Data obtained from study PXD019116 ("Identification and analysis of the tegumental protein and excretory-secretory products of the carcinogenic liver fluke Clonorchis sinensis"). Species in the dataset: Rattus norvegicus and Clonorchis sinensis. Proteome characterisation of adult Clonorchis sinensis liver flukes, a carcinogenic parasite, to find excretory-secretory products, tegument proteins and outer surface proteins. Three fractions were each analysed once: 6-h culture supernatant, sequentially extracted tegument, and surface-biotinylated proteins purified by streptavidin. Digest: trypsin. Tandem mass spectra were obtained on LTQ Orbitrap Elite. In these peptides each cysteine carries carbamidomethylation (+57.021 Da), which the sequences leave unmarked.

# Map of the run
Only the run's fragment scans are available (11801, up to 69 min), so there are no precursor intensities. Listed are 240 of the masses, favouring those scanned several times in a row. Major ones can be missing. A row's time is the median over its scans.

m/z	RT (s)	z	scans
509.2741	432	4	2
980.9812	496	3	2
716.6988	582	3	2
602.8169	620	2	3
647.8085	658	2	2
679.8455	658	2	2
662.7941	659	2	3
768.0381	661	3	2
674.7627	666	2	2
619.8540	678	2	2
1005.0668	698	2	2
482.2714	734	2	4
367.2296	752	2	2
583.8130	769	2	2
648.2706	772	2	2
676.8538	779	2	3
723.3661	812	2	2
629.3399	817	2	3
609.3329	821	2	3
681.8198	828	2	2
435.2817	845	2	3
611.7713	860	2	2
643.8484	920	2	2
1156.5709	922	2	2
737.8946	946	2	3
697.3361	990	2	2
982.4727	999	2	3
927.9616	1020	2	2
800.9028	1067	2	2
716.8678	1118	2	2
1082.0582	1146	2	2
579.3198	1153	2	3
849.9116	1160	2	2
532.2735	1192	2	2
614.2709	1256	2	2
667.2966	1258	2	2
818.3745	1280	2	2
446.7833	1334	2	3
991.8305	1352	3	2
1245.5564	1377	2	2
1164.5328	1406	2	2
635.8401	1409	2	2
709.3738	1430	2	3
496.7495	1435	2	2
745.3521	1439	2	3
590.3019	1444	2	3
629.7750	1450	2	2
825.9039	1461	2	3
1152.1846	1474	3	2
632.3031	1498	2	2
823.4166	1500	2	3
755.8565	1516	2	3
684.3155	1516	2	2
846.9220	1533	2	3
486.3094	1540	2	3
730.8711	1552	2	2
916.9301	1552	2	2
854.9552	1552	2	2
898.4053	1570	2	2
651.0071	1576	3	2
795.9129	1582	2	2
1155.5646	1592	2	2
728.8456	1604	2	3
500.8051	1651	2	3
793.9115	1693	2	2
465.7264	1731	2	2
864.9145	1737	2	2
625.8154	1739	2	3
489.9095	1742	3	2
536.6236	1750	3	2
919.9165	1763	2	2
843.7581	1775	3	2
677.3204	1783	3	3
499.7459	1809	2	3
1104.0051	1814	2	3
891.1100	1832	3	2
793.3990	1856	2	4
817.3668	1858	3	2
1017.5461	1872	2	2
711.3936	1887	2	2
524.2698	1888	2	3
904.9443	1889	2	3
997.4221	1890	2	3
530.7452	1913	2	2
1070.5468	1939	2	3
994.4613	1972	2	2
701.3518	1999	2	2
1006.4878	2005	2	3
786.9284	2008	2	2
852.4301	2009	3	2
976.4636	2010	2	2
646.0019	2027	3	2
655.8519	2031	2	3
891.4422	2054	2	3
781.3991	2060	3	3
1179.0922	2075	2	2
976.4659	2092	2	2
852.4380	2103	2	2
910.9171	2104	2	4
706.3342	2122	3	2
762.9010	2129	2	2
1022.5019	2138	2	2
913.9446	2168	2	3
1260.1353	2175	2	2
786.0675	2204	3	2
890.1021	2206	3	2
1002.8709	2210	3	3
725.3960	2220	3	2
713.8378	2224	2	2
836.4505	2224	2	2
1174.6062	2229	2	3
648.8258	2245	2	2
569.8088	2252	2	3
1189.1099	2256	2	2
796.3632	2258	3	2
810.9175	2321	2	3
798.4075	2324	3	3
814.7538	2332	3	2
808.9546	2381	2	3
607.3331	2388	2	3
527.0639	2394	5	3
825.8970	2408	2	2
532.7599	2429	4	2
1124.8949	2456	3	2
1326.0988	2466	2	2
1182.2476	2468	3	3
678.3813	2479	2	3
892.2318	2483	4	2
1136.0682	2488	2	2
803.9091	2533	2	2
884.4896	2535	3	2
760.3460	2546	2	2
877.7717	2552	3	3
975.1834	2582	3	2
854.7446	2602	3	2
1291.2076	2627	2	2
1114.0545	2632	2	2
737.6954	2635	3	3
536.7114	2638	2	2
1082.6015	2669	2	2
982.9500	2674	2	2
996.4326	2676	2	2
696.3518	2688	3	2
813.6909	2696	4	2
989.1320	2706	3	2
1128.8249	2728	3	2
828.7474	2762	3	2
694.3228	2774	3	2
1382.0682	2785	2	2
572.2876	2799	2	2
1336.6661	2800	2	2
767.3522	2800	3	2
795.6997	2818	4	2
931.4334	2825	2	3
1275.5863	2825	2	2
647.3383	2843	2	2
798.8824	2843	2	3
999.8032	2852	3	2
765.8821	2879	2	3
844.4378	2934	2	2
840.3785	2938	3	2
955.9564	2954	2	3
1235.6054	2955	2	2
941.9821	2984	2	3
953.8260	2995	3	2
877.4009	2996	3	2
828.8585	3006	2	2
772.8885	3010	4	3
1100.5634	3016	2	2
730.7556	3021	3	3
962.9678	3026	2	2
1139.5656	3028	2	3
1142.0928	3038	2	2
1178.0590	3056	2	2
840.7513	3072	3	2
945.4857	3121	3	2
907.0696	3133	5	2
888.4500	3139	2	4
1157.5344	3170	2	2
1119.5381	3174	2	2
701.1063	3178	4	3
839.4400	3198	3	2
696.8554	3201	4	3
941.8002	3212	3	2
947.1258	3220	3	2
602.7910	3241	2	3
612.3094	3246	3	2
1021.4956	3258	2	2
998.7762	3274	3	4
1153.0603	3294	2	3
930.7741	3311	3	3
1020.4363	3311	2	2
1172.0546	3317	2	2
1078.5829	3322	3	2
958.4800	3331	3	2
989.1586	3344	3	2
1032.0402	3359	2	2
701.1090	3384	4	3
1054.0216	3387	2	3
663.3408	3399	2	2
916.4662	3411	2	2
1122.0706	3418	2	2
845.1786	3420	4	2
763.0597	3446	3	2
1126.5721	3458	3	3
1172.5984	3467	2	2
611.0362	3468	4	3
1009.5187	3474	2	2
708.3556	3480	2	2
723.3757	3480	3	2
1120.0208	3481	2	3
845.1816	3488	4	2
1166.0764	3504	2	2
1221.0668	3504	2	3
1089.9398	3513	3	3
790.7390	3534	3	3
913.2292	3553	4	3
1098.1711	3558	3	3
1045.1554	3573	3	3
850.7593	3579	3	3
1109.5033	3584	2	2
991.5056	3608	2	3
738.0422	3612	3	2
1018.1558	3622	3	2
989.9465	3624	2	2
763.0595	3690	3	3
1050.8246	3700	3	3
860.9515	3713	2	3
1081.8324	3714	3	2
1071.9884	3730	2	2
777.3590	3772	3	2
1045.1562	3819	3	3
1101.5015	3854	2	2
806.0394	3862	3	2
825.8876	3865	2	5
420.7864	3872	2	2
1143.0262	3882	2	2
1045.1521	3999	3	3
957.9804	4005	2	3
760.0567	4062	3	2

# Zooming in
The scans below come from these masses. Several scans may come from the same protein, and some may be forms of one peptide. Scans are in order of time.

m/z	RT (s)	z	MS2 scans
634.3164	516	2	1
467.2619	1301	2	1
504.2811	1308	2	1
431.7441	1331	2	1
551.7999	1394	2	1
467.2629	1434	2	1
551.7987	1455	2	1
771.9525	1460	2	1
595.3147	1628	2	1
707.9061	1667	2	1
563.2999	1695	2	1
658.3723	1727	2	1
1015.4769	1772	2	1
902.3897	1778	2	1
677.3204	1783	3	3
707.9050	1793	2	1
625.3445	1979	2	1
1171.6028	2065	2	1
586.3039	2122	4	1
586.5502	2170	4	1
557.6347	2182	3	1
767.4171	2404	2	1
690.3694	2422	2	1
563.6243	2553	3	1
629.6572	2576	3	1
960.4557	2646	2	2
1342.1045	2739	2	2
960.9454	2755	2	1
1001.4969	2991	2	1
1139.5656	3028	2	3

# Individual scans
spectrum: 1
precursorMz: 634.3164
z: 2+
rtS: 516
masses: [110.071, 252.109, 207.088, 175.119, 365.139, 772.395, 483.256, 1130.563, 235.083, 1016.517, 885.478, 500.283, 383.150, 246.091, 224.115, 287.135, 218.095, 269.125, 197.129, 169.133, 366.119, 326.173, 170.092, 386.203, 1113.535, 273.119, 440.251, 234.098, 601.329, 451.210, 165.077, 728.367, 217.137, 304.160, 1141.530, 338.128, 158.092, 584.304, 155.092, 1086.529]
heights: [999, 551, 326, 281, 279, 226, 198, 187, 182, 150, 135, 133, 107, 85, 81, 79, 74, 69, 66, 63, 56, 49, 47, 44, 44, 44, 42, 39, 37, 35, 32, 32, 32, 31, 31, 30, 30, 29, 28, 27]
Candidate: HNMIGNTPVER, 0.99
Peak assignments:
H immonium	110.071
b2	252.109
y1	175.119
b3-H2O	365.139
y7	772.395
y4-NH3	483.256
y10	1130.563
b2-NH3	235.083
y9	1016.517
y8	885.478
y4	500.283
b3	383.150
int. NM	246.091
a2	224.115
y2-NH3	287.135
int. NM-CO	218.095
int. PV	197.129
int. PV-CO	169.133
b3-NH3	366.119
int. PVE	326.173
y3-NH3	386.203
y10-NH3	1113.535
int. GNT	273.119
b2-H2O	234.098
y5	601.329
y2	304.160
y1-NH3	158.092
y5-NH3	584.304

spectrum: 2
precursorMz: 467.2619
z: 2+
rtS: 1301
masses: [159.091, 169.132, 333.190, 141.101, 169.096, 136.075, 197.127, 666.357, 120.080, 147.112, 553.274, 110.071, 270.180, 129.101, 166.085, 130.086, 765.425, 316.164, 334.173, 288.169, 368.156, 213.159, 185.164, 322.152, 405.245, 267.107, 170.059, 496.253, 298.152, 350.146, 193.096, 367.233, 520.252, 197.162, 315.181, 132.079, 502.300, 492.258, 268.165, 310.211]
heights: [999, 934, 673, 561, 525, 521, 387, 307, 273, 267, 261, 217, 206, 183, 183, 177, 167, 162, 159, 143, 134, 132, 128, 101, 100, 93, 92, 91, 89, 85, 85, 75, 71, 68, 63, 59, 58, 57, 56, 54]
Candidate: APVLGYWK, 0.99
Peak assignments:
W immonium	159.091
int. PV-CO	169.132
y2	333.190
a2	141.101
b2	169.096
Y immonium	136.075
int. PV	197.127
y5	666.357
y1	147.112
y4	553.274
int. VLG	270.180
y1-H2O	129.101
y1-NH3	130.086
y6	765.425
y2-NH3	316.164
int. LGY	334.173
int. VL	213.159
int. VL-CO	185.164
int. YW-CO	322.152
y3	496.253
int. YW	350.146
int. PVLG	367.233
int. LGYW	520.252
y2-H2O	315.181
b3	268.165
int. PVL	310.211

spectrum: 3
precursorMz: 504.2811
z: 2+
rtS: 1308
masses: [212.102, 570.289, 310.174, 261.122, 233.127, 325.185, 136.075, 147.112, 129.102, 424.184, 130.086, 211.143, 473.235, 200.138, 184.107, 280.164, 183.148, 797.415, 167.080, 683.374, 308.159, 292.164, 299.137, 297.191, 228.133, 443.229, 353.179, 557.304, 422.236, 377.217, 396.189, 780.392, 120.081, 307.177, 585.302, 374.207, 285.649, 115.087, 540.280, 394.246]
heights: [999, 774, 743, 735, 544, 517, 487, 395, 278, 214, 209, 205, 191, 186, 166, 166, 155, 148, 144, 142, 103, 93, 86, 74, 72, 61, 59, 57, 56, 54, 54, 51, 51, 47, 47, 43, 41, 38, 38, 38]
Candidate: LPNLPYYK, 0.99
Peak assignments:
int. PN	212.102
y4	570.289
y2	310.174
int. PY	261.122
int. PY-CO	233.127
b3	325.185
Y immonium	136.075
y1	147.112
y1-H2O	129.102
int. PYY	424.184
y1-NH3	130.086
b2	211.143
y3	473.235
int. NL-CO	200.138
int. PN-CO	184.107
a2	183.148
y6	797.415
y5	683.374
b3-NH3	308.159
y2-H2O	292.164
a3	297.191
int. NL	228.133
int. PNLP	422.236
y6-NH3	780.392
b3-H2O	307.177
int. PNLPY	585.302
int. LPY	374.207
y4^2+	285.649

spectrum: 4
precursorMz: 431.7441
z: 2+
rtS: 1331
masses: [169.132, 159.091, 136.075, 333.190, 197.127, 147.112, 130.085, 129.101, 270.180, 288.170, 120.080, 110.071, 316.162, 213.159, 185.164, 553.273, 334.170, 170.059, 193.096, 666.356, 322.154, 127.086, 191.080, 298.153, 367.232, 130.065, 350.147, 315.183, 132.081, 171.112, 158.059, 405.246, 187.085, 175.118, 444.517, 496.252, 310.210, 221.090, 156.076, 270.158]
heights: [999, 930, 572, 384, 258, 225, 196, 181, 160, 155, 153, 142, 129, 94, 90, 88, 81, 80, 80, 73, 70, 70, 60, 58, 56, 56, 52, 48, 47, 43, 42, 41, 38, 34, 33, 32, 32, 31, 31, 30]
Compared with scan 2, this peptide measures about 71.04 Da lighter. Recurring here: scan 2's y1, y2, y3, y4 and y5. Moved by the same mass: that scan's b3 to 197.127 (b2 here).
Candidate: PVLGYWK, 0.98
Peak assignments:
a2	169.132
W immonium	159.091
Y immonium	136.075
y2	333.190
b2	197.127
y1	147.112
y1-NH3	130.085
y1-H2O	129.101
int. VLG	270.180
y2-NH3	316.162
int. VL	213.159
int. VL-CO	185.164
y4	553.273
int. GY-CO	193.096
y5	666.356
int. YW-CO	322.154
b4	367.232
int. YW	350.147
int. LG	171.112
y3	496.252
b3	310.210
int. GY	221.090

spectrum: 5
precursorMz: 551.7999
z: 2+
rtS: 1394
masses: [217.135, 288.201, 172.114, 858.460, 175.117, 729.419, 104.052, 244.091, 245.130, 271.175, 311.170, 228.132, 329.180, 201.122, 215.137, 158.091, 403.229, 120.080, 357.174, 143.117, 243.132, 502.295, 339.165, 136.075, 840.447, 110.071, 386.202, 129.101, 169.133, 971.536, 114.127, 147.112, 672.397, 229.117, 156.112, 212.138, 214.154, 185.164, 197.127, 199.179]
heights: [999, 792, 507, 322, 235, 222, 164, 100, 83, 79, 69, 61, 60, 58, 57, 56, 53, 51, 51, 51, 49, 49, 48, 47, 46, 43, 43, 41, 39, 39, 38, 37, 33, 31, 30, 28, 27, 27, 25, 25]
Candidate: MIEGGLVDLR, 0.99
Peak assignments:
a2	217.135
y2	288.201
y8	858.460
y1	175.117
y7	729.419
M immonium	104.052
int. EGG	244.091
b2	245.130
y2-NH3	271.175
int. GGL	228.132
int. DL-CO	201.122
int. IE-CO	215.137
y1-NH3	158.091
y3	403.229
int. IEGG	357.174
int. IE	243.132
y4	502.295
y8-H2O	840.447
y3-NH3	386.202
y9	971.536
y6	672.397
int. DL	229.117

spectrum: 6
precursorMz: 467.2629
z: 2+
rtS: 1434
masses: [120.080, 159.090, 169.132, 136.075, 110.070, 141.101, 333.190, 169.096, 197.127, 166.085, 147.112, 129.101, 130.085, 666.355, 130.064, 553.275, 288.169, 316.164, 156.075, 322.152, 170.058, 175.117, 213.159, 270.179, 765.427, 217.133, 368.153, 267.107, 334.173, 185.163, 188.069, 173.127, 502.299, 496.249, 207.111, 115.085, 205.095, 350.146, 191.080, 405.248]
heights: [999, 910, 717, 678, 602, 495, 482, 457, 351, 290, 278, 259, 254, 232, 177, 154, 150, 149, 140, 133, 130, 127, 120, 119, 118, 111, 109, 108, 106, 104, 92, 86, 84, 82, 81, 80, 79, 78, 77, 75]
Same precursor as scan 2, but 2 min later. The peaks in common include scan 2's b2, y1, y2, y3, y4, y5 and y6.
Candidate: APVLGYWK, 0.99
Peak assignments:
W immonium	159.090
int. PV-CO	169.132
Y immonium	136.075
a2	141.101
y2	333.190
b2	169.096
int. PV	197.127
y1	147.112
y1-H2O	129.101
y1-NH3	130.085
y5	666.355
y4	553.275
y2-NH3	316.164
int. YW-CO	322.152
int. VL	213.159
int. VLG	270.179
y6	765.427
int. LGY	334.173
int. VL-CO	185.163
y3	496.249
int. YW	350.146

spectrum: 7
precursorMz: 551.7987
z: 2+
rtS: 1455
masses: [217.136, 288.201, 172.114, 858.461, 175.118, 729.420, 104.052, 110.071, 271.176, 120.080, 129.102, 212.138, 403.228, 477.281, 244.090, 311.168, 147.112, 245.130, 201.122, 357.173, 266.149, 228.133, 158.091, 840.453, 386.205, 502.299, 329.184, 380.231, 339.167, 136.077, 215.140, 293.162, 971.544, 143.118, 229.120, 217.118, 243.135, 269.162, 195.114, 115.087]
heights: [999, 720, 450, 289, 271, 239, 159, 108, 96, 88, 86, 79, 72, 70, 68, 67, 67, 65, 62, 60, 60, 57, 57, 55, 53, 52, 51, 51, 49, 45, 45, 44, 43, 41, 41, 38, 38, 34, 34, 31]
Same precursor as scan 5. The peaks in common include scan 5's b2, y1, y2, y3, y4, y7, y8 and y9.
Candidate: MIEGGLVDLR, 0.99
Peak assignments:
a2	217.136
y2	288.201
y8	858.461
y1	175.118
y7	729.420
M immonium	104.052
y2-NH3	271.176
y3	403.228
int. EGG	244.090
b2	245.130
int. IEGG	357.173
int. GGL	228.133
y1-NH3	158.091
y8-H2O	840.453
y3-NH3	386.205
y4	502.299
y9	971.544
int. IE	243.135

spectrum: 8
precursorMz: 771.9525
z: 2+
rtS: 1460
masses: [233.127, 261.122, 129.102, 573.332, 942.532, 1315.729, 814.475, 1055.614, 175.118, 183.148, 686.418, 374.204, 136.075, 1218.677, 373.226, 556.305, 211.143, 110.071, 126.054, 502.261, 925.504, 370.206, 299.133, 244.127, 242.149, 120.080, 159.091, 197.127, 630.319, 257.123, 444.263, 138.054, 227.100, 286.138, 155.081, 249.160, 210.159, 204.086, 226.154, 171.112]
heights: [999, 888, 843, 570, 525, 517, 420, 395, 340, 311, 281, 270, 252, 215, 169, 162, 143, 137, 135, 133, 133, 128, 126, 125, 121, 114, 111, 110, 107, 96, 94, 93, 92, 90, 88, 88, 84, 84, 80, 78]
Candidate: KVPYLQQLPSTLR, 0.99
Peak assignments:
int. PY-CO	233.127
int. PY	261.122
y5	573.332
y8	942.532
y11	1315.729
y7	814.475
y9	1055.614
y1	175.118
y6	686.418
int. PYL	374.204
Y immonium	136.075
y10	1218.677
y5-NH3	556.305
b2-NH3	211.143
int. PYLQ	502.261
y8-NH3	925.504
int. LQQ	370.206
int. LQ	242.149
int. VP	197.127
int. PYLQQ	630.319
int. QQ	257.123
int. PST	286.138
b2-H2O	210.159

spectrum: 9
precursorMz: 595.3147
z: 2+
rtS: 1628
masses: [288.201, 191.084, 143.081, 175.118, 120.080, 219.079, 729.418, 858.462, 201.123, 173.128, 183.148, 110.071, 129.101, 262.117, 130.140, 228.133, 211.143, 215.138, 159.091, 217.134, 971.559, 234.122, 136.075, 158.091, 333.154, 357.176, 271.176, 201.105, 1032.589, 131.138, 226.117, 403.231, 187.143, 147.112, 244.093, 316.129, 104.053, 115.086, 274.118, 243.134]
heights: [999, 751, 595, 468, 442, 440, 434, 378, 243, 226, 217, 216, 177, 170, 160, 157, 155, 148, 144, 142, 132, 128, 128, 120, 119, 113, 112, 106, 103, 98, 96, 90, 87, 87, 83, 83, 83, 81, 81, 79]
Relative to scan 5, this peptide measures about 87.03 Da heavier. Recurring here: that scan's y1, y2, y3, y7 and y8.
Candidate: SMIEGGLVDLR, 0.99
Peak assignments:
y2	288.201
a2	191.084
y1	175.118
b2	219.079
y7	729.418
y8	858.462
int. GGL	228.133
int. IE-CO	215.138
y1-NH3	158.091
int. IEGG	357.176
y2-NH3	271.176
y3	403.231
int. EGG	244.093
M immonium	104.053
int. IE	243.134

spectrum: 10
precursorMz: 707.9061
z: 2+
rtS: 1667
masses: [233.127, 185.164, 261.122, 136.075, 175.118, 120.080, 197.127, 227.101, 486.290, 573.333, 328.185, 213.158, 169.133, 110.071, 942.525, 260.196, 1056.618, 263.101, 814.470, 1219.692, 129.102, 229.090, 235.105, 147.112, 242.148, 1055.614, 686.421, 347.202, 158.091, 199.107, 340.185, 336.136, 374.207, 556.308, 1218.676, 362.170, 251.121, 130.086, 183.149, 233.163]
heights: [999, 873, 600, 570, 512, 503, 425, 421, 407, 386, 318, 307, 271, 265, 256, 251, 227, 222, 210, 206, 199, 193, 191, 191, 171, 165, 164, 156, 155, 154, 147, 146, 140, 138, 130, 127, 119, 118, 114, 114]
Relative to scan 8, the neutral mass is about 128.09 Da lighter. Recurring here: scan 8's y1, y5, y6, y7, y8, y9 and y10.
Candidate: VPYLQQLPSTLR, 0.99
Peak assignments:
Y immonium	136.075
y1	175.118
b2	197.127
y5	573.333
a2	169.133
y8	942.525
y7	814.470
y9	1055.614
y6	686.421
y1-NH3	158.091
int. PYL	374.207
y5-NH3	556.308
y10	1218.676

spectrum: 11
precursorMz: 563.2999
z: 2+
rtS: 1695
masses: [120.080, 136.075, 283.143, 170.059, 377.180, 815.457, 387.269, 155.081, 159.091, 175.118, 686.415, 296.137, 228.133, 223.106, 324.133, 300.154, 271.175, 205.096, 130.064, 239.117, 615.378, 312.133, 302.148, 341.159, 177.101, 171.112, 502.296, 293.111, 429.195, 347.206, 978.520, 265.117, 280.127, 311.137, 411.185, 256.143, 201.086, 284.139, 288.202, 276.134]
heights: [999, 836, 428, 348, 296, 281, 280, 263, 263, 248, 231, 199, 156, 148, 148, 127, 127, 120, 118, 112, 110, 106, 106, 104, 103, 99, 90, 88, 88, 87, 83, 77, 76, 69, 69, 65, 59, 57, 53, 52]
Candidate: FYEALDVIR, 0.99
Peak assignments:
F immonium	120.080
Y immonium	136.075
a2	283.143
y7	815.457
y3	387.269
y1	175.118
y6	686.415
int. ALD	300.154
y2-NH3	271.175
y5	615.378
y4	502.296
int. YE	293.111
int. EALD	429.195
y8	978.520
int. YE-CO	265.117
b2	311.137
int. EA	201.086
y2	288.202

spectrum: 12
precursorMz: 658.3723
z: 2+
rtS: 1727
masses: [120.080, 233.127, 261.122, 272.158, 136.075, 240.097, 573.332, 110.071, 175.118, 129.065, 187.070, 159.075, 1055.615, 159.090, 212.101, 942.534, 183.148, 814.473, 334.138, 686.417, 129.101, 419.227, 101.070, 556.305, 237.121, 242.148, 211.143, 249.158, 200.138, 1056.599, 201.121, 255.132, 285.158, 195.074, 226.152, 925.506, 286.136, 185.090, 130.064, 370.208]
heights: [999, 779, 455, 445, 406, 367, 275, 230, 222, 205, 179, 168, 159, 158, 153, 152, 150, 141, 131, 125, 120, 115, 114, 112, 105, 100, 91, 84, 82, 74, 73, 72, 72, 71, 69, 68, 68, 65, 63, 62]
Relative to scan 10, the neutral mass is about 99.07 Da lighter. Shared peaks include that scan's y1, y5, y6, y7, y8 and y9.
Candidate: PYLQQLPSTLR, 0.99
Peak assignments:
a2	233.127
b2	261.122
Y immonium	136.075
y5	573.332
y1	175.118
y9	1055.615
y8	942.534
y7	814.473
y6	686.417
Q immonium	101.070
y5-NH3	556.305
y8-NH3	925.506
int. PST	286.136
int. LQQ	370.208

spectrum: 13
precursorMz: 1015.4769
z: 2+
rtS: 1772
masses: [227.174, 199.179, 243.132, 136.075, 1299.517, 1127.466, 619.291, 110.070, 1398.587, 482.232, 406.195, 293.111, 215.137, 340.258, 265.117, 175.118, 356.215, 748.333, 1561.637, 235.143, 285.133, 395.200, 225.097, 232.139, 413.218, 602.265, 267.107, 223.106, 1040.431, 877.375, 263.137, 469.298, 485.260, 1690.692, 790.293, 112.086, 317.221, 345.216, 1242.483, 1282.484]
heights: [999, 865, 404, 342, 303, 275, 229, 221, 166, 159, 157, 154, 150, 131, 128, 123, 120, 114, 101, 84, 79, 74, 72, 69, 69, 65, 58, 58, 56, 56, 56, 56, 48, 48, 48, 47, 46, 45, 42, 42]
Candidate: LLLEYVGDSYEEHSYGR, 0.99
Peak assignments:
b2	227.174
a2	199.179
int. LE	243.132
Y immonium	136.075
y11	1299.517
y9	1127.466
y5	619.291
H immonium	110.070
y12	1398.587
y4	482.232
int. LEY	406.195
int. EY	293.111
int. LE-CO	215.137
b3	340.258
int. EY-CO	265.117
y1	175.118
int. LLE	356.215
y6	748.333
y13	1561.637
int. YV-CO	235.143
y3	395.200
int. HS	225.097
y2	232.139
y5-NH3	602.265
int. EH	267.107
y8	1040.431
y7	877.375
int. YV	263.137
b4	469.298
y14	1690.692
R-NH3 immonium	112.086
y11-NH3	1282.484

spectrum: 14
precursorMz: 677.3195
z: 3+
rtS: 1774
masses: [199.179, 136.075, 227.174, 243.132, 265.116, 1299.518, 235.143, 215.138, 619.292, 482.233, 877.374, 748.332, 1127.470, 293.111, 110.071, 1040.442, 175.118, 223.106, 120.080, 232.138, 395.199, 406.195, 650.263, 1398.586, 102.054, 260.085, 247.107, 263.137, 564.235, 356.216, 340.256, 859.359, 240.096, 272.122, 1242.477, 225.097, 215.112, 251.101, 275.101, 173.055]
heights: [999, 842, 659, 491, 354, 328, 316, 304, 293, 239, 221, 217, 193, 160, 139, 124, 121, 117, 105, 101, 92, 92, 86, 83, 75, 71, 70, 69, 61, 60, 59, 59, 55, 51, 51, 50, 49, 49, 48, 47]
The same neutral mass as scan 13, in a different charge state and at about the same time. Shared peaks include scan 13's y4, y5, y6, y7, y8, y9, y11 and y12.
Candidate: LLLEYVGDSYEEHSYGR, 0.99
Peak assignments:
a2	199.179
Y immonium	136.075
b2	227.174
int. LE	243.132
int. EY-CO	265.116
y11	1299.518
int. YV-CO	235.143
int. LE-CO	215.138
y5	619.292
y4	482.233
y7	877.374
y6	748.332
y9	1127.470
int. EY	293.111
H immonium	110.071
y8	1040.442
y1	175.118
int. SY-CO	223.106
y2	232.138
y3	395.199
int. LEY	406.195
y11^2+	650.263
y12	1398.586
E immonium	102.054
int. GDS	260.085
int. YV	263.137
y9^2+	564.235
int. LLE	356.216
b3	340.256
y7-H2O	859.359
int. VGD	272.122
int. HS	225.097
y2-NH3	215.112
int. SY	251.101
int. EY-H2O	275.101
int. GD	173.055

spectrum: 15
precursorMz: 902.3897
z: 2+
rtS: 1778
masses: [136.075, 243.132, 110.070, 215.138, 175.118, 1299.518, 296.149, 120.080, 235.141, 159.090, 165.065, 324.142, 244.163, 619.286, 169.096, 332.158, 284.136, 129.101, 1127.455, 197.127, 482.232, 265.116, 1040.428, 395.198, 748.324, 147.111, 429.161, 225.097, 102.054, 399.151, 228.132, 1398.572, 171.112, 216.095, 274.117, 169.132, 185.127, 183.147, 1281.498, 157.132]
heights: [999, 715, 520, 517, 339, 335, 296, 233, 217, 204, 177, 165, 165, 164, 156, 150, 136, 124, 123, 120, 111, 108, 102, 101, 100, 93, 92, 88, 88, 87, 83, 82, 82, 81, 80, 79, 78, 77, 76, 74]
Relative to scan 14, this peptide measures about 226.17 Da lighter. The peaks in common include scan 14's y3, y4, y5, y6, y8, y9, y11 and y12.
Candidate: LEYVGDSYEEHSYGR, 0.99
Peak assignments:
Y immonium	136.075
b2	243.132
H immonium	110.070
a2	215.138
y1	175.118
y11	1299.518
y5	619.286
y9	1127.455
y4	482.232
y8	1040.428
y3	395.198
y6	748.324
int. HS	225.097
E immonium	102.054
y12	1398.572
y11-H2O	1281.498

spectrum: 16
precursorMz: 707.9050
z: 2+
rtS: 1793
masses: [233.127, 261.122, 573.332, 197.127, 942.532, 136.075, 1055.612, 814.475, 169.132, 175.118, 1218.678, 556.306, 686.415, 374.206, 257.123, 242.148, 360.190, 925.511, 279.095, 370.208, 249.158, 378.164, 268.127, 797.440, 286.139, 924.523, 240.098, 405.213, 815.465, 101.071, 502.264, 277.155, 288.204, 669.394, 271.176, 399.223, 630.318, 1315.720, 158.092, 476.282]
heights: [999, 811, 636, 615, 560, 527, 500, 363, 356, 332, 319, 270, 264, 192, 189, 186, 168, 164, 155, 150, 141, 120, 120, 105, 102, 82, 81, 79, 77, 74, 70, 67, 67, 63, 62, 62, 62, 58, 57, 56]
The same precursor as scan 10, but 2 min later. The peaks in common include that scan's b2, y1, y5, y6, y7, y8, y9 and y10.
Candidate: VPYLQQLPSTLR, 0.99
Peak assignments:
int. PY-CO	233.127
int. PY	261.122
y5	573.332
b2	197.127
y8	942.532
Y immonium	136.075
y9	1055.612
y7	814.475
a2	169.132
y1	175.118
y10	1218.678
y5-NH3	556.306
y6	686.415
int. PYL	374.206
int. QQ	257.123
int. LQ	242.148
b3	360.190
y8-NH3	925.511
int. LQQ	370.208
int. YL-CO	249.158
int. PST-H2O	268.127
y7-NH3	797.440
int. PST	286.139
y8-H2O	924.523
int. YLQ	405.213
Q immonium	101.071
int. PYLQ	502.264
int. YL	277.155
y2	288.204
y6-NH3	669.394
y2-NH3	271.176
y7-NH3^2+	399.223
int. PYLQQ	630.318
y11	1315.720
y1-NH3	158.092
y4	476.282

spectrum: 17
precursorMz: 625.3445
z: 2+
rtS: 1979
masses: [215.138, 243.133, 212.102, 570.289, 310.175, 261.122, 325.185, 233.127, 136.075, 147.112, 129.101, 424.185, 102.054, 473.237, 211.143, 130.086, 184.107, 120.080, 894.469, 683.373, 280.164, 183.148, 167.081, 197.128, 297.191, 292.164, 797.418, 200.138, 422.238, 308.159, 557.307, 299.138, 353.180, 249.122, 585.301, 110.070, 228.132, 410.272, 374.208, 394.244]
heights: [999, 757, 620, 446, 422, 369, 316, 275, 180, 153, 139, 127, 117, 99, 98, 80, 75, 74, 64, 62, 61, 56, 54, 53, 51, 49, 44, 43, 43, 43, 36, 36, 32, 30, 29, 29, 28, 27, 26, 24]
Relative to scan 3, this peptide measures about 242.13 Da heavier. Recurring here: that scan's y1, y2, y3, y4, y5 and y6.
Candidate: LELPNLPYYK, 0.99
Peak assignments:
a2	215.138
b2	243.133
int. PN	212.102
y4	570.289
y2	310.175
int. PY	261.122
int. LPN	325.185
int. PY-CO	233.127
Y immonium	136.075
y1	147.112
y1-H2O	129.101
int. PYY	424.185
E immonium	102.054
y3	473.237
int. LP	211.143
y1-NH3	130.086
int. PN-CO	184.107
y7	894.469
y5	683.373
int. LP-CO	183.148
y2-H2O	292.164
y6	797.418
int. NL-CO	200.138
int. PNLP	422.238
int. PNLPY	585.301
int. NL	228.132
int. LPY	374.208

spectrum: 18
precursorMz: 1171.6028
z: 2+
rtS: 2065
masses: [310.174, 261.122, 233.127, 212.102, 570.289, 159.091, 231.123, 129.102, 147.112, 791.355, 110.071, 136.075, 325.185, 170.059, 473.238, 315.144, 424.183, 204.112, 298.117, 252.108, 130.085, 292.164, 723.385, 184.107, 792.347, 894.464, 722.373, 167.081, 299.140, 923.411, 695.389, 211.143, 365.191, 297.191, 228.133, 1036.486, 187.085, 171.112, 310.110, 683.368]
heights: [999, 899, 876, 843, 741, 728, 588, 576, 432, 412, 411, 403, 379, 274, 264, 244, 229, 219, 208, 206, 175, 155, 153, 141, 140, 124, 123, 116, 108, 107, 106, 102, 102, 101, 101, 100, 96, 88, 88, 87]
Compared with scan 17, this peptide measures about 1092.52 Da heavier. Shared peaks include that scan's y1, y2, y3, y4, y5 and y7.
Candidate: WQNDKHNLGLELPNLPYYK, 0.99
Peak assignments:
y2	310.174
int. PY	261.122
int. PY-CO	233.127
int. PN	212.102
y4	570.289
W immonium	159.091
y1-H2O	129.102
y1	147.112
b6-H2O	791.355
H immonium	110.071
Y immonium	136.075
int. LPN	325.185
y3	473.238
b2	315.144
int. PYY	424.183
b2-NH3	298.117
int. HN	252.108
y1-NH3	130.085
y2-H2O	292.164
int. PN-CO	184.107
b6-NH3	792.347
y7	894.464
b7	923.411
int. LP	211.143
int. HNL	365.191
int. NL	228.133
b8	1036.486
int. LG	171.112
y5	683.368

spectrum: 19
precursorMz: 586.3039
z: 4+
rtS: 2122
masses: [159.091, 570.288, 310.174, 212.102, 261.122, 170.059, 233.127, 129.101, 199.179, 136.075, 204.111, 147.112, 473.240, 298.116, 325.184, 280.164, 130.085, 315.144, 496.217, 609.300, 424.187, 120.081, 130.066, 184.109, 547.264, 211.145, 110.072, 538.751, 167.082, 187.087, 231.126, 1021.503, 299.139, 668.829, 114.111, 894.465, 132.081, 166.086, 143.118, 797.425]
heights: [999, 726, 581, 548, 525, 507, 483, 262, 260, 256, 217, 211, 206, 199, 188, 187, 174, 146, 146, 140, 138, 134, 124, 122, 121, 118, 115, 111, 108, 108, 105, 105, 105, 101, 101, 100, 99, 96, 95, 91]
Same neutral mass as scan 18, at another charge. Shared peaks include that scan's b2, y1, y2, y3, y4 and y7.
Candidate: WQNDKHNLGLELPNLPYYK, 0.90
Peak assignments:
W immonium	159.091
y4	570.288
y2	310.174
int. PN	212.102
int. PY	261.122
int. PY-CO	233.127
y1-H2O	129.101
Y immonium	136.075
y1	147.112
y3	473.240
b2-NH3	298.116
int. LPN	325.184
y1-NH3	130.085
b2	315.144
int. PYY	424.187
int. PN-CO	184.109
b9^2+	547.264
int. LP	211.145
H immonium	110.072
b9-NH3^2+	538.751
y7	894.465
y6	797.425

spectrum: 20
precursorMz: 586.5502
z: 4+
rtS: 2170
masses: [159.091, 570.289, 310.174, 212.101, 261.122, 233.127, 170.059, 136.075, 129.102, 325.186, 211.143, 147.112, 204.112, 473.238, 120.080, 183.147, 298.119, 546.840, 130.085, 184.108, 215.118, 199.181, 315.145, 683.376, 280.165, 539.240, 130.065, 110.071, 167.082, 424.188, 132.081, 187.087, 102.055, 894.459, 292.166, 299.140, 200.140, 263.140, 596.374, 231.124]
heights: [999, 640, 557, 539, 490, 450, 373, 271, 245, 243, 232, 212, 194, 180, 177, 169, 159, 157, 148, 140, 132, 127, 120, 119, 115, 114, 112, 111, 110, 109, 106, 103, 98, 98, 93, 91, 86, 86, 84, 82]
Candidate: WQNDKHN[+0.9840]LGLELPNLPYYK, 0.35; else WQN[+0.9840]DKHNLGLELPNLPYYK, 0.25; else WQNDKHNLGLELPNLPYYK isolated at M+1, 0.20
Peak assignments (first sequence):
W immonium	159.091
y4	570.289
y2	310.174
int. PN	212.101
int. PY	261.122
int. PY-CO	233.127
Y immonium	136.075
y1-H2O	129.102
int. LPN	325.186
int. LP	211.143
y1	147.112
y3	473.238
int. LP-CO	183.147
b2-NH3	298.119
y1-NH3	130.085
int. PN-CO	184.108
b2	315.145
y5	683.376
b9-NH3^2+	539.240
H immonium	110.071
E immonium	102.055
y7	894.459
y2-H2O	292.166

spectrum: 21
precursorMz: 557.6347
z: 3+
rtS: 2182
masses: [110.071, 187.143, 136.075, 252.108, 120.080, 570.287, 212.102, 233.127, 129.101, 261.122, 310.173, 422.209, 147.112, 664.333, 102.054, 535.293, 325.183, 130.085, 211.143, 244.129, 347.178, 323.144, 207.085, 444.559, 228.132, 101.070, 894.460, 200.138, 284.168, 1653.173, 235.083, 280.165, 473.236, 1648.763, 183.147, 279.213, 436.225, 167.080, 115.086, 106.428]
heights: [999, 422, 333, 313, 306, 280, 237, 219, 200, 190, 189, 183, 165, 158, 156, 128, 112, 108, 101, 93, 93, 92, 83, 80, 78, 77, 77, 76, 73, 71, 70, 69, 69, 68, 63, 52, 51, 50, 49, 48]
Relative to scan 17, the neutral mass is about 421.21 Da heavier. Shared peaks include that scan's y1, y2, y3, y4 and y7. Shifted by that mass: that scan's b2 to 664.333 (b6 here).
Candidate: HNLGLELPNLPYYK, 0.99
Peak assignments:
H immonium	110.071
Y immonium	136.075
b2	252.108
y4	570.287
int. PN	212.102
int. PY-CO	233.127
y1-H2O	129.101
int. PY	261.122
y2	310.173
b4	422.209
y1	147.112
b6	664.333
E immonium	102.054
b5	535.293
int. LPN	325.183
y1-NH3	130.085
int. LP	211.143
b3-H2O	347.178
int. NL	228.132
y7	894.460
int. NL-CO	200.138
b2-NH3	235.083
y3	473.236
int. LP-CO	183.147

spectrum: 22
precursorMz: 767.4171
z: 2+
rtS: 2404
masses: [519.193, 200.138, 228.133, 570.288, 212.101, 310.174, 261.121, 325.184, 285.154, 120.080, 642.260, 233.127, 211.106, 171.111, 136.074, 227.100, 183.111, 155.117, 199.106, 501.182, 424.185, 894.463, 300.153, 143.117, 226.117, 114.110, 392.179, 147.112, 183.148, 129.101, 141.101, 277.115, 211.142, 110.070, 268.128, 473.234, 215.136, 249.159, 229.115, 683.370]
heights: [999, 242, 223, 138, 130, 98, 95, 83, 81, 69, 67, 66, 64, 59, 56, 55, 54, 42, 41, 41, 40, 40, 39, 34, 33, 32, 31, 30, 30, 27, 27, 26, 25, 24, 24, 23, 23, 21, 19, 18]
Compared with scan 21, the neutral mass is about 137.06 Da lighter. Shared peaks include scan 21's y1, y2, y3, y4 and y7. Moved by the same mass: that scan's b4 to 285.154 (b3 here).
Candidate: NLGLELPNLPYYK, 0.99
Peak assignments:
a2	200.138
b2	228.133
y4	570.288
y2	310.174
int. LPN	325.184
b3	285.154
b2-NH3	211.106
Y immonium	136.074
int. PYY	424.185
y7	894.463
int. GLE	300.153
y1	147.112
y1-H2O	129.101
b3-NH3	268.128
y3	473.234
y5	683.370

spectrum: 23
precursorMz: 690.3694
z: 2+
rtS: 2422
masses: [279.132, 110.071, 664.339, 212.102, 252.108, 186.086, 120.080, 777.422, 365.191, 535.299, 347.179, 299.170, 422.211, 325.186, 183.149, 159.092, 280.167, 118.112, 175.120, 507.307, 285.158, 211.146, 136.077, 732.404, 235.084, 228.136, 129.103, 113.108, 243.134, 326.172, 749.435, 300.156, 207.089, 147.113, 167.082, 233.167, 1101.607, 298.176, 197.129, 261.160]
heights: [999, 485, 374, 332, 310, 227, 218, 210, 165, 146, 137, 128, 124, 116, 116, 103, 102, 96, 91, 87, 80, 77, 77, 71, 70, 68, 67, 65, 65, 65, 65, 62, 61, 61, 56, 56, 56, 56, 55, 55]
Compared with scan 21, the neutral mass is about 291.16 Da lighter. The peaks in common include that scan's b2, b4, b5 and b6. Moved by the same mass: scan 21's y4 to 279.132 (y2 here).
Candidate: HNLGLELPNLPY, 0.99
Peak assignments:
y2	279.132
H immonium	110.071
b6	664.339
int. PN	212.102
b2	252.108
b7	777.422
b3	365.191
b5	535.299
b3-H2O	347.179
b4	422.211
int. LPN	325.186
Y immonium	136.077
b2-NH3	235.084
int. LE	243.134
int. GLE	300.156
b10	1101.607

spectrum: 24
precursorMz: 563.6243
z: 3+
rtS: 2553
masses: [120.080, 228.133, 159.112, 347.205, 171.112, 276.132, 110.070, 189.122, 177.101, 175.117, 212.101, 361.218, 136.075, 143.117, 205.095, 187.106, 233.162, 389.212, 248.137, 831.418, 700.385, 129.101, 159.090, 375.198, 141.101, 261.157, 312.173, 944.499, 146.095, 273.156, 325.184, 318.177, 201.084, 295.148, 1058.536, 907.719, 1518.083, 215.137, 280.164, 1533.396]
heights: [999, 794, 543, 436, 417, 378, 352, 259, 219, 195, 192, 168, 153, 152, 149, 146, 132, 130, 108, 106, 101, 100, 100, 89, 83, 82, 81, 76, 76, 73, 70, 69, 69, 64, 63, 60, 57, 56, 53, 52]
Candidate: SVEAFPNLMQFIHR, 0.90
Peak assignments:
F immonium	120.080
a2	159.112
H immonium	110.070
y1	175.117
b2	187.106
int. QFI	389.212
y6	831.418
y5	700.385
y2	312.173
y7	944.499
int. PNL	325.184
y2-NH3	295.148
y8	1058.536

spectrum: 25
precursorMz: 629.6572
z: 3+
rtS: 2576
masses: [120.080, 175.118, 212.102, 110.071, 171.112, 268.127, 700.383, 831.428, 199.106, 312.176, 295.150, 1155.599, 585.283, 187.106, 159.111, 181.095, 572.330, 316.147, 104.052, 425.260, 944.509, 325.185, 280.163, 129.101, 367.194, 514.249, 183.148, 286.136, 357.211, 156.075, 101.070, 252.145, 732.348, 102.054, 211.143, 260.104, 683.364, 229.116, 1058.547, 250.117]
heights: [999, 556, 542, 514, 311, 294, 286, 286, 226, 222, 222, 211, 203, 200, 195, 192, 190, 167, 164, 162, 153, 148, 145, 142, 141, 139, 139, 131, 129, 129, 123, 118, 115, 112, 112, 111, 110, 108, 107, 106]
Relative to scan 24, the neutral mass is about 198.10 Da heavier. The peaks in common include that scan's y1, y2, y5, y6, y7 and y8.
Candidate: PTSVEAFPNLMQFIHR, 0.99
Peak assignments:
F immonium	120.080
y1	175.118
int. PN	212.102
H immonium	110.071
a2	171.112
b3-H2O	268.127
y5	700.383
y6	831.428
b2	199.106
y2	312.176
y2-NH3	295.150
y9	1155.599
b6	585.283
int. SV	187.106
int. SV-CO	159.111
b2-H2O	181.095
y4	572.330
int. SVE	316.147
M immonium	104.052
y3	425.260
y7	944.509
int. PNL	325.185
b4-H2O	367.194
b5	514.249
b3	286.136
Q immonium	101.070
b7	732.348
E immonium	102.054
int. MQ	260.104
y5-NH3	683.364
int. VE	229.116
y8	1058.547

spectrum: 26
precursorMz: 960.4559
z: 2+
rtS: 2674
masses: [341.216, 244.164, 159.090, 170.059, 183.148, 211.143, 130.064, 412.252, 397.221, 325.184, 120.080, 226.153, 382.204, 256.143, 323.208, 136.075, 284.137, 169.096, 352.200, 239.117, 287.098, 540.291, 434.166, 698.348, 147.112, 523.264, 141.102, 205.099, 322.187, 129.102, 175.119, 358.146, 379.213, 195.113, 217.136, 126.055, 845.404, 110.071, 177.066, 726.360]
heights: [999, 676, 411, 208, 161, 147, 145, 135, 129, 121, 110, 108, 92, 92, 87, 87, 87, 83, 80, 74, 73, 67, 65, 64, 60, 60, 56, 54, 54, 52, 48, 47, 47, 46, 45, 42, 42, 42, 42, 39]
Candidate: WPLNGWSAYFGGGDAPPK, 0.90
Peak assignments:
y3	341.216
y2	244.164
W immonium	159.090
int. PL-CO	183.148
int. PL	211.143
y4	412.252
b3	397.221
int. PLN	325.184
F immonium	120.080
y2-H2O	226.153
int. PLNG	382.204
a2	256.143
Y immonium	136.075
b2	284.137
int. AP	169.096
int. GGGD	287.098
y8	698.348
y1	147.112
int. AP-CO	141.102
y1-H2O	129.102
int. NGW	358.146
b3-H2O	379.213
int. PP	195.113
y9	845.404

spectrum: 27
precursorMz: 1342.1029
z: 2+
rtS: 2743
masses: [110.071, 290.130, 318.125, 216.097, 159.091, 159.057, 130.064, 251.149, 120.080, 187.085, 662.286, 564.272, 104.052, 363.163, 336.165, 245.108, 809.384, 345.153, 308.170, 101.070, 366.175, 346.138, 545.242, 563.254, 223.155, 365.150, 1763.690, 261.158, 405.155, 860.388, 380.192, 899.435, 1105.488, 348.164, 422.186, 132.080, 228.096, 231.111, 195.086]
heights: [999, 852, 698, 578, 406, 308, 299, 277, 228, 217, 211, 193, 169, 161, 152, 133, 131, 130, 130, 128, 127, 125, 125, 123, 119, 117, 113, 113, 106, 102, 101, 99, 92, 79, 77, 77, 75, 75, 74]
Candidate: MWSQFLGNNSYLHGSTPTHLDFM, 0.60
Peak assignments:
H immonium	110.071
a2	290.130
b2	318.125
int. SQ	216.097
W immonium	159.091
int. LH	251.149
F immonium	120.080
y5	662.286
int. PTHLD	564.272
M immonium	104.052
int. SQF	363.163
int. PTH	336.165
int. SQF-H2O	345.153
int. LHG	308.170
Q immonium	101.070
int. HLD	366.175
int. LH-CO	223.155
int. FL	261.158
b3	405.155
y7	860.388
y10	1105.488
int. HG	195.086

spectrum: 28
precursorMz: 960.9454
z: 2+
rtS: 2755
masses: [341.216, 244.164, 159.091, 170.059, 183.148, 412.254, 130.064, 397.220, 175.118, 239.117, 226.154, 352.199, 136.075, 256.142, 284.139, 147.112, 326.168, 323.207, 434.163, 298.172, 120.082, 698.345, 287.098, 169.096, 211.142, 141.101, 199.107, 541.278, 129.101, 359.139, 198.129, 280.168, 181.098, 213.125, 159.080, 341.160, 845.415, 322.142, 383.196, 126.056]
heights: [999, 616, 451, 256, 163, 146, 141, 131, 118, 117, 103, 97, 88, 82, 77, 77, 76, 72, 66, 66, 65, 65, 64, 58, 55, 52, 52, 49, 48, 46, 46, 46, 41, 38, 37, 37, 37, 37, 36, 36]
Relative to scan 26, this peptide measures about 0.98 Da heavier. Shared peaks include that scan's b2, b3, y1, y2, y3, y4, y8 and y9.
Candidate: WPLN[+0.9840]GWSAYFGGGDAPPK, 0.85
Peak assignments:
y3	341.216
y2	244.164
W immonium	159.091
int. PL-CO	183.148
y4	412.254
b3	397.220
y2-H2O	226.154
Y immonium	136.075
a2	256.142
b2	284.139
y1	147.112
int. PLN[+0.9840]	326.168
y3-H2O	323.207
F immonium	120.082
y8	698.345
int. GGGD	287.098
int. AP	169.096
int. PL	211.142
int. AP-CO	141.101
y1-H2O	129.101
y9	845.415

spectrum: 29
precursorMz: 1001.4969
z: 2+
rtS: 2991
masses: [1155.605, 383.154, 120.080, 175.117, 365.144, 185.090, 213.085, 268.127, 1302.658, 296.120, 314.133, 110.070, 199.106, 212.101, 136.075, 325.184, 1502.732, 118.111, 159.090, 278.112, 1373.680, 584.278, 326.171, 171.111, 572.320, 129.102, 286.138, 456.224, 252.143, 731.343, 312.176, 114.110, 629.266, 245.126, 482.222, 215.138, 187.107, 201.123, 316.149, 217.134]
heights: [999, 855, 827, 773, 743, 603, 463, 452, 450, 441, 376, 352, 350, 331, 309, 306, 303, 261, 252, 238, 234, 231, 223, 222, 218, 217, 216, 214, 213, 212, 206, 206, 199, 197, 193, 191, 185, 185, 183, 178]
Against scan 25, this peptide measures about 115.03 Da heavier. Recurring here: that scan's y1, y2, y4 and y9. Shifted by that mass: scan 25's b2 to 314.133 (b3 here), b5 to 629.266 (b6 here).
Candidate: DPTSVEAFPNLMQFIHR, 0.99
Peak assignments:
y9	1155.605
b4-H2O	383.154
F immonium	120.080
y1	175.117
a2	185.090
b2	213.085
y10	1302.658
b3-H2O	296.120
b3	314.133
H immonium	110.070
int. PT	199.106
int. PN	212.101
int. PNL	325.184
y12	1502.732
y11	1373.680
int. PNLMQ	584.278
int. PT-CO	171.111
y4	572.320
a3	286.138
int. PNLM	456.224
int. PNLMQF	731.343
y2	312.176
b6	629.266
int. FP	245.126
b5-H2O	482.222
int. SV	187.107
int. SVE	316.149
int. FP-CO	217.134

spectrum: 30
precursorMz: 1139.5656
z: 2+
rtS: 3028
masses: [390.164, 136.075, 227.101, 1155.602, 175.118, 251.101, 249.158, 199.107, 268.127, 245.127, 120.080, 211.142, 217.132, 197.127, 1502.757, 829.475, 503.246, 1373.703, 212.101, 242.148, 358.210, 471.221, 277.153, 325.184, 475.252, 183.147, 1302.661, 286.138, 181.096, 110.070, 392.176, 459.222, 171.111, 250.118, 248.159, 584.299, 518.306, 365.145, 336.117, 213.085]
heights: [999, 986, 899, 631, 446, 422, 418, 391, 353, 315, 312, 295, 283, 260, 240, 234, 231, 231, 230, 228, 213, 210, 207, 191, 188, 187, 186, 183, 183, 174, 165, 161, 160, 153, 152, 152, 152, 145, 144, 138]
Relative to scan 29, the neutral mass is about 276.14 Da heavier. Recurring here: scan 29's y1, y9, y10, y11 and y12.
Candidate: YLDPTSVEAFPNLMQFIHR, 0.90
Peak assignments:
Y immonium	136.075
y9	1155.602
y1	175.118
a2	249.158
int. PTS-H2O	268.127
F immonium	120.080
y12	1502.757
y11	1373.703
b4-H2O	471.221
b2	277.153
int. PNL	325.184
y10	1302.661
int. PTS	286.138
H immonium	110.070
b3	392.176

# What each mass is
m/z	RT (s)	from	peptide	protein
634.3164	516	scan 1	HNMIGNTPVER	glutathione transferase (Q25595)
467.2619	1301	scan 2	APVLGYWK	glutathione transferase (Q25595)
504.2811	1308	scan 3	LPNLPYYK	glutathione transferase (Q25595)
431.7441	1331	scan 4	PVLGYWK	glutathione transferase (Q25595)
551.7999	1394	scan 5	MIEGGLVDLR	glutathione transferase (Q25595)
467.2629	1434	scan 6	APVLGYWK	glutathione transferase (Q25595)
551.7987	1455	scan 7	MIEGGLVDLR	glutathione transferase (Q25595)
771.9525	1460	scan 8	KVPYLQQLPSTLR	glutathione transferase (Q25595)
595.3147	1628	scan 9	SMIEGGLVDLR	glutathione transferase (Q25595)
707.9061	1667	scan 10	VPYLQQLPSTLR	glutathione transferase (Q25595)
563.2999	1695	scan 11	FYEALDVIR	glutathione transferase (Q25595)
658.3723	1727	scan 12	PYLQQLPSTLR	glutathione transferase (Q25595)
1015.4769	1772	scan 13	LLLEYVGDSYEEHSYGR	glutathione transferase (Q25595)
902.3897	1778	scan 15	LEYVGDSYEEHSYGR	glutathione transferase (Q25595)
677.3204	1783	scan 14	LLLEYVGDSYEEHSYGR	glutathione transferase (Q25595)
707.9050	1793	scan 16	VPYLQQLPSTLR	glutathione transferase (Q25595)
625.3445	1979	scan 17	LELPNLPYYK	glutathione transferase (Q25595)
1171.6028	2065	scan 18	WQNDKHNLGLELPNLPYYK	glutathione transferase (Q25595)
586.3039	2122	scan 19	WQNDKHNLGLELPNLPYYK	glutathione transferase (Q25595)
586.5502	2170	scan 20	WQNDKHN[+0.9840]LGLELPNLPYYK (only a guess)	glutathione transferase (Q25595), if the peptide is right
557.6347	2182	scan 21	HNLGLELPNLPYYK	glutathione transferase (Q25595)
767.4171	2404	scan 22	NLGLELPNLPYYK	glutathione transferase (Q25595)
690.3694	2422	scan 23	HNLGLELPNLPY	glutathione transferase (Q25595)
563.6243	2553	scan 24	SVEAFPNLMQFIHR	glutathione transferase (Q25595)
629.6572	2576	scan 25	PTSVEAFPNLMQFIHR	glutathione transferase (Q25595)
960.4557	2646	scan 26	WPLNGWSAYFGGGDAPPK	glutathione transferase (Q25595)
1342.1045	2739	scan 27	MWSQFLGNNSYLHGSTPTHLDFM (uncertain)	glutathione transferase (Q25595), if the peptide is right
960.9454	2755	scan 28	WPLN[+0.9840]GWSAYFGGGDAPPK	glutathione transferase (Q25595)
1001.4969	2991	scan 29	DPTSVEAFPNLMQFIHR	glutathione transferase (Q25595)
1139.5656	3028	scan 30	YLDPTSVEAFPNLMQFIHR	glutathione transferase (Q25595)

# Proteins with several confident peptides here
- Scans 1, 2, 3, 4, 5, 6, 7, 8, 9, 10, 11, 12, 13, 14, 15, 16, 17, 18, 19, 21, 22, 23, 24, 25, 26, 28, 29 and 30: 22 peptides of glutathione transferase (CSKR_111935, Q25595). These scans cover residues 2-9, 19-35, 41-59, 79-89, 93-103, 119-131, 155-182 and 201-218 of its 218 residues. Scans 20 and 27 may belong here too.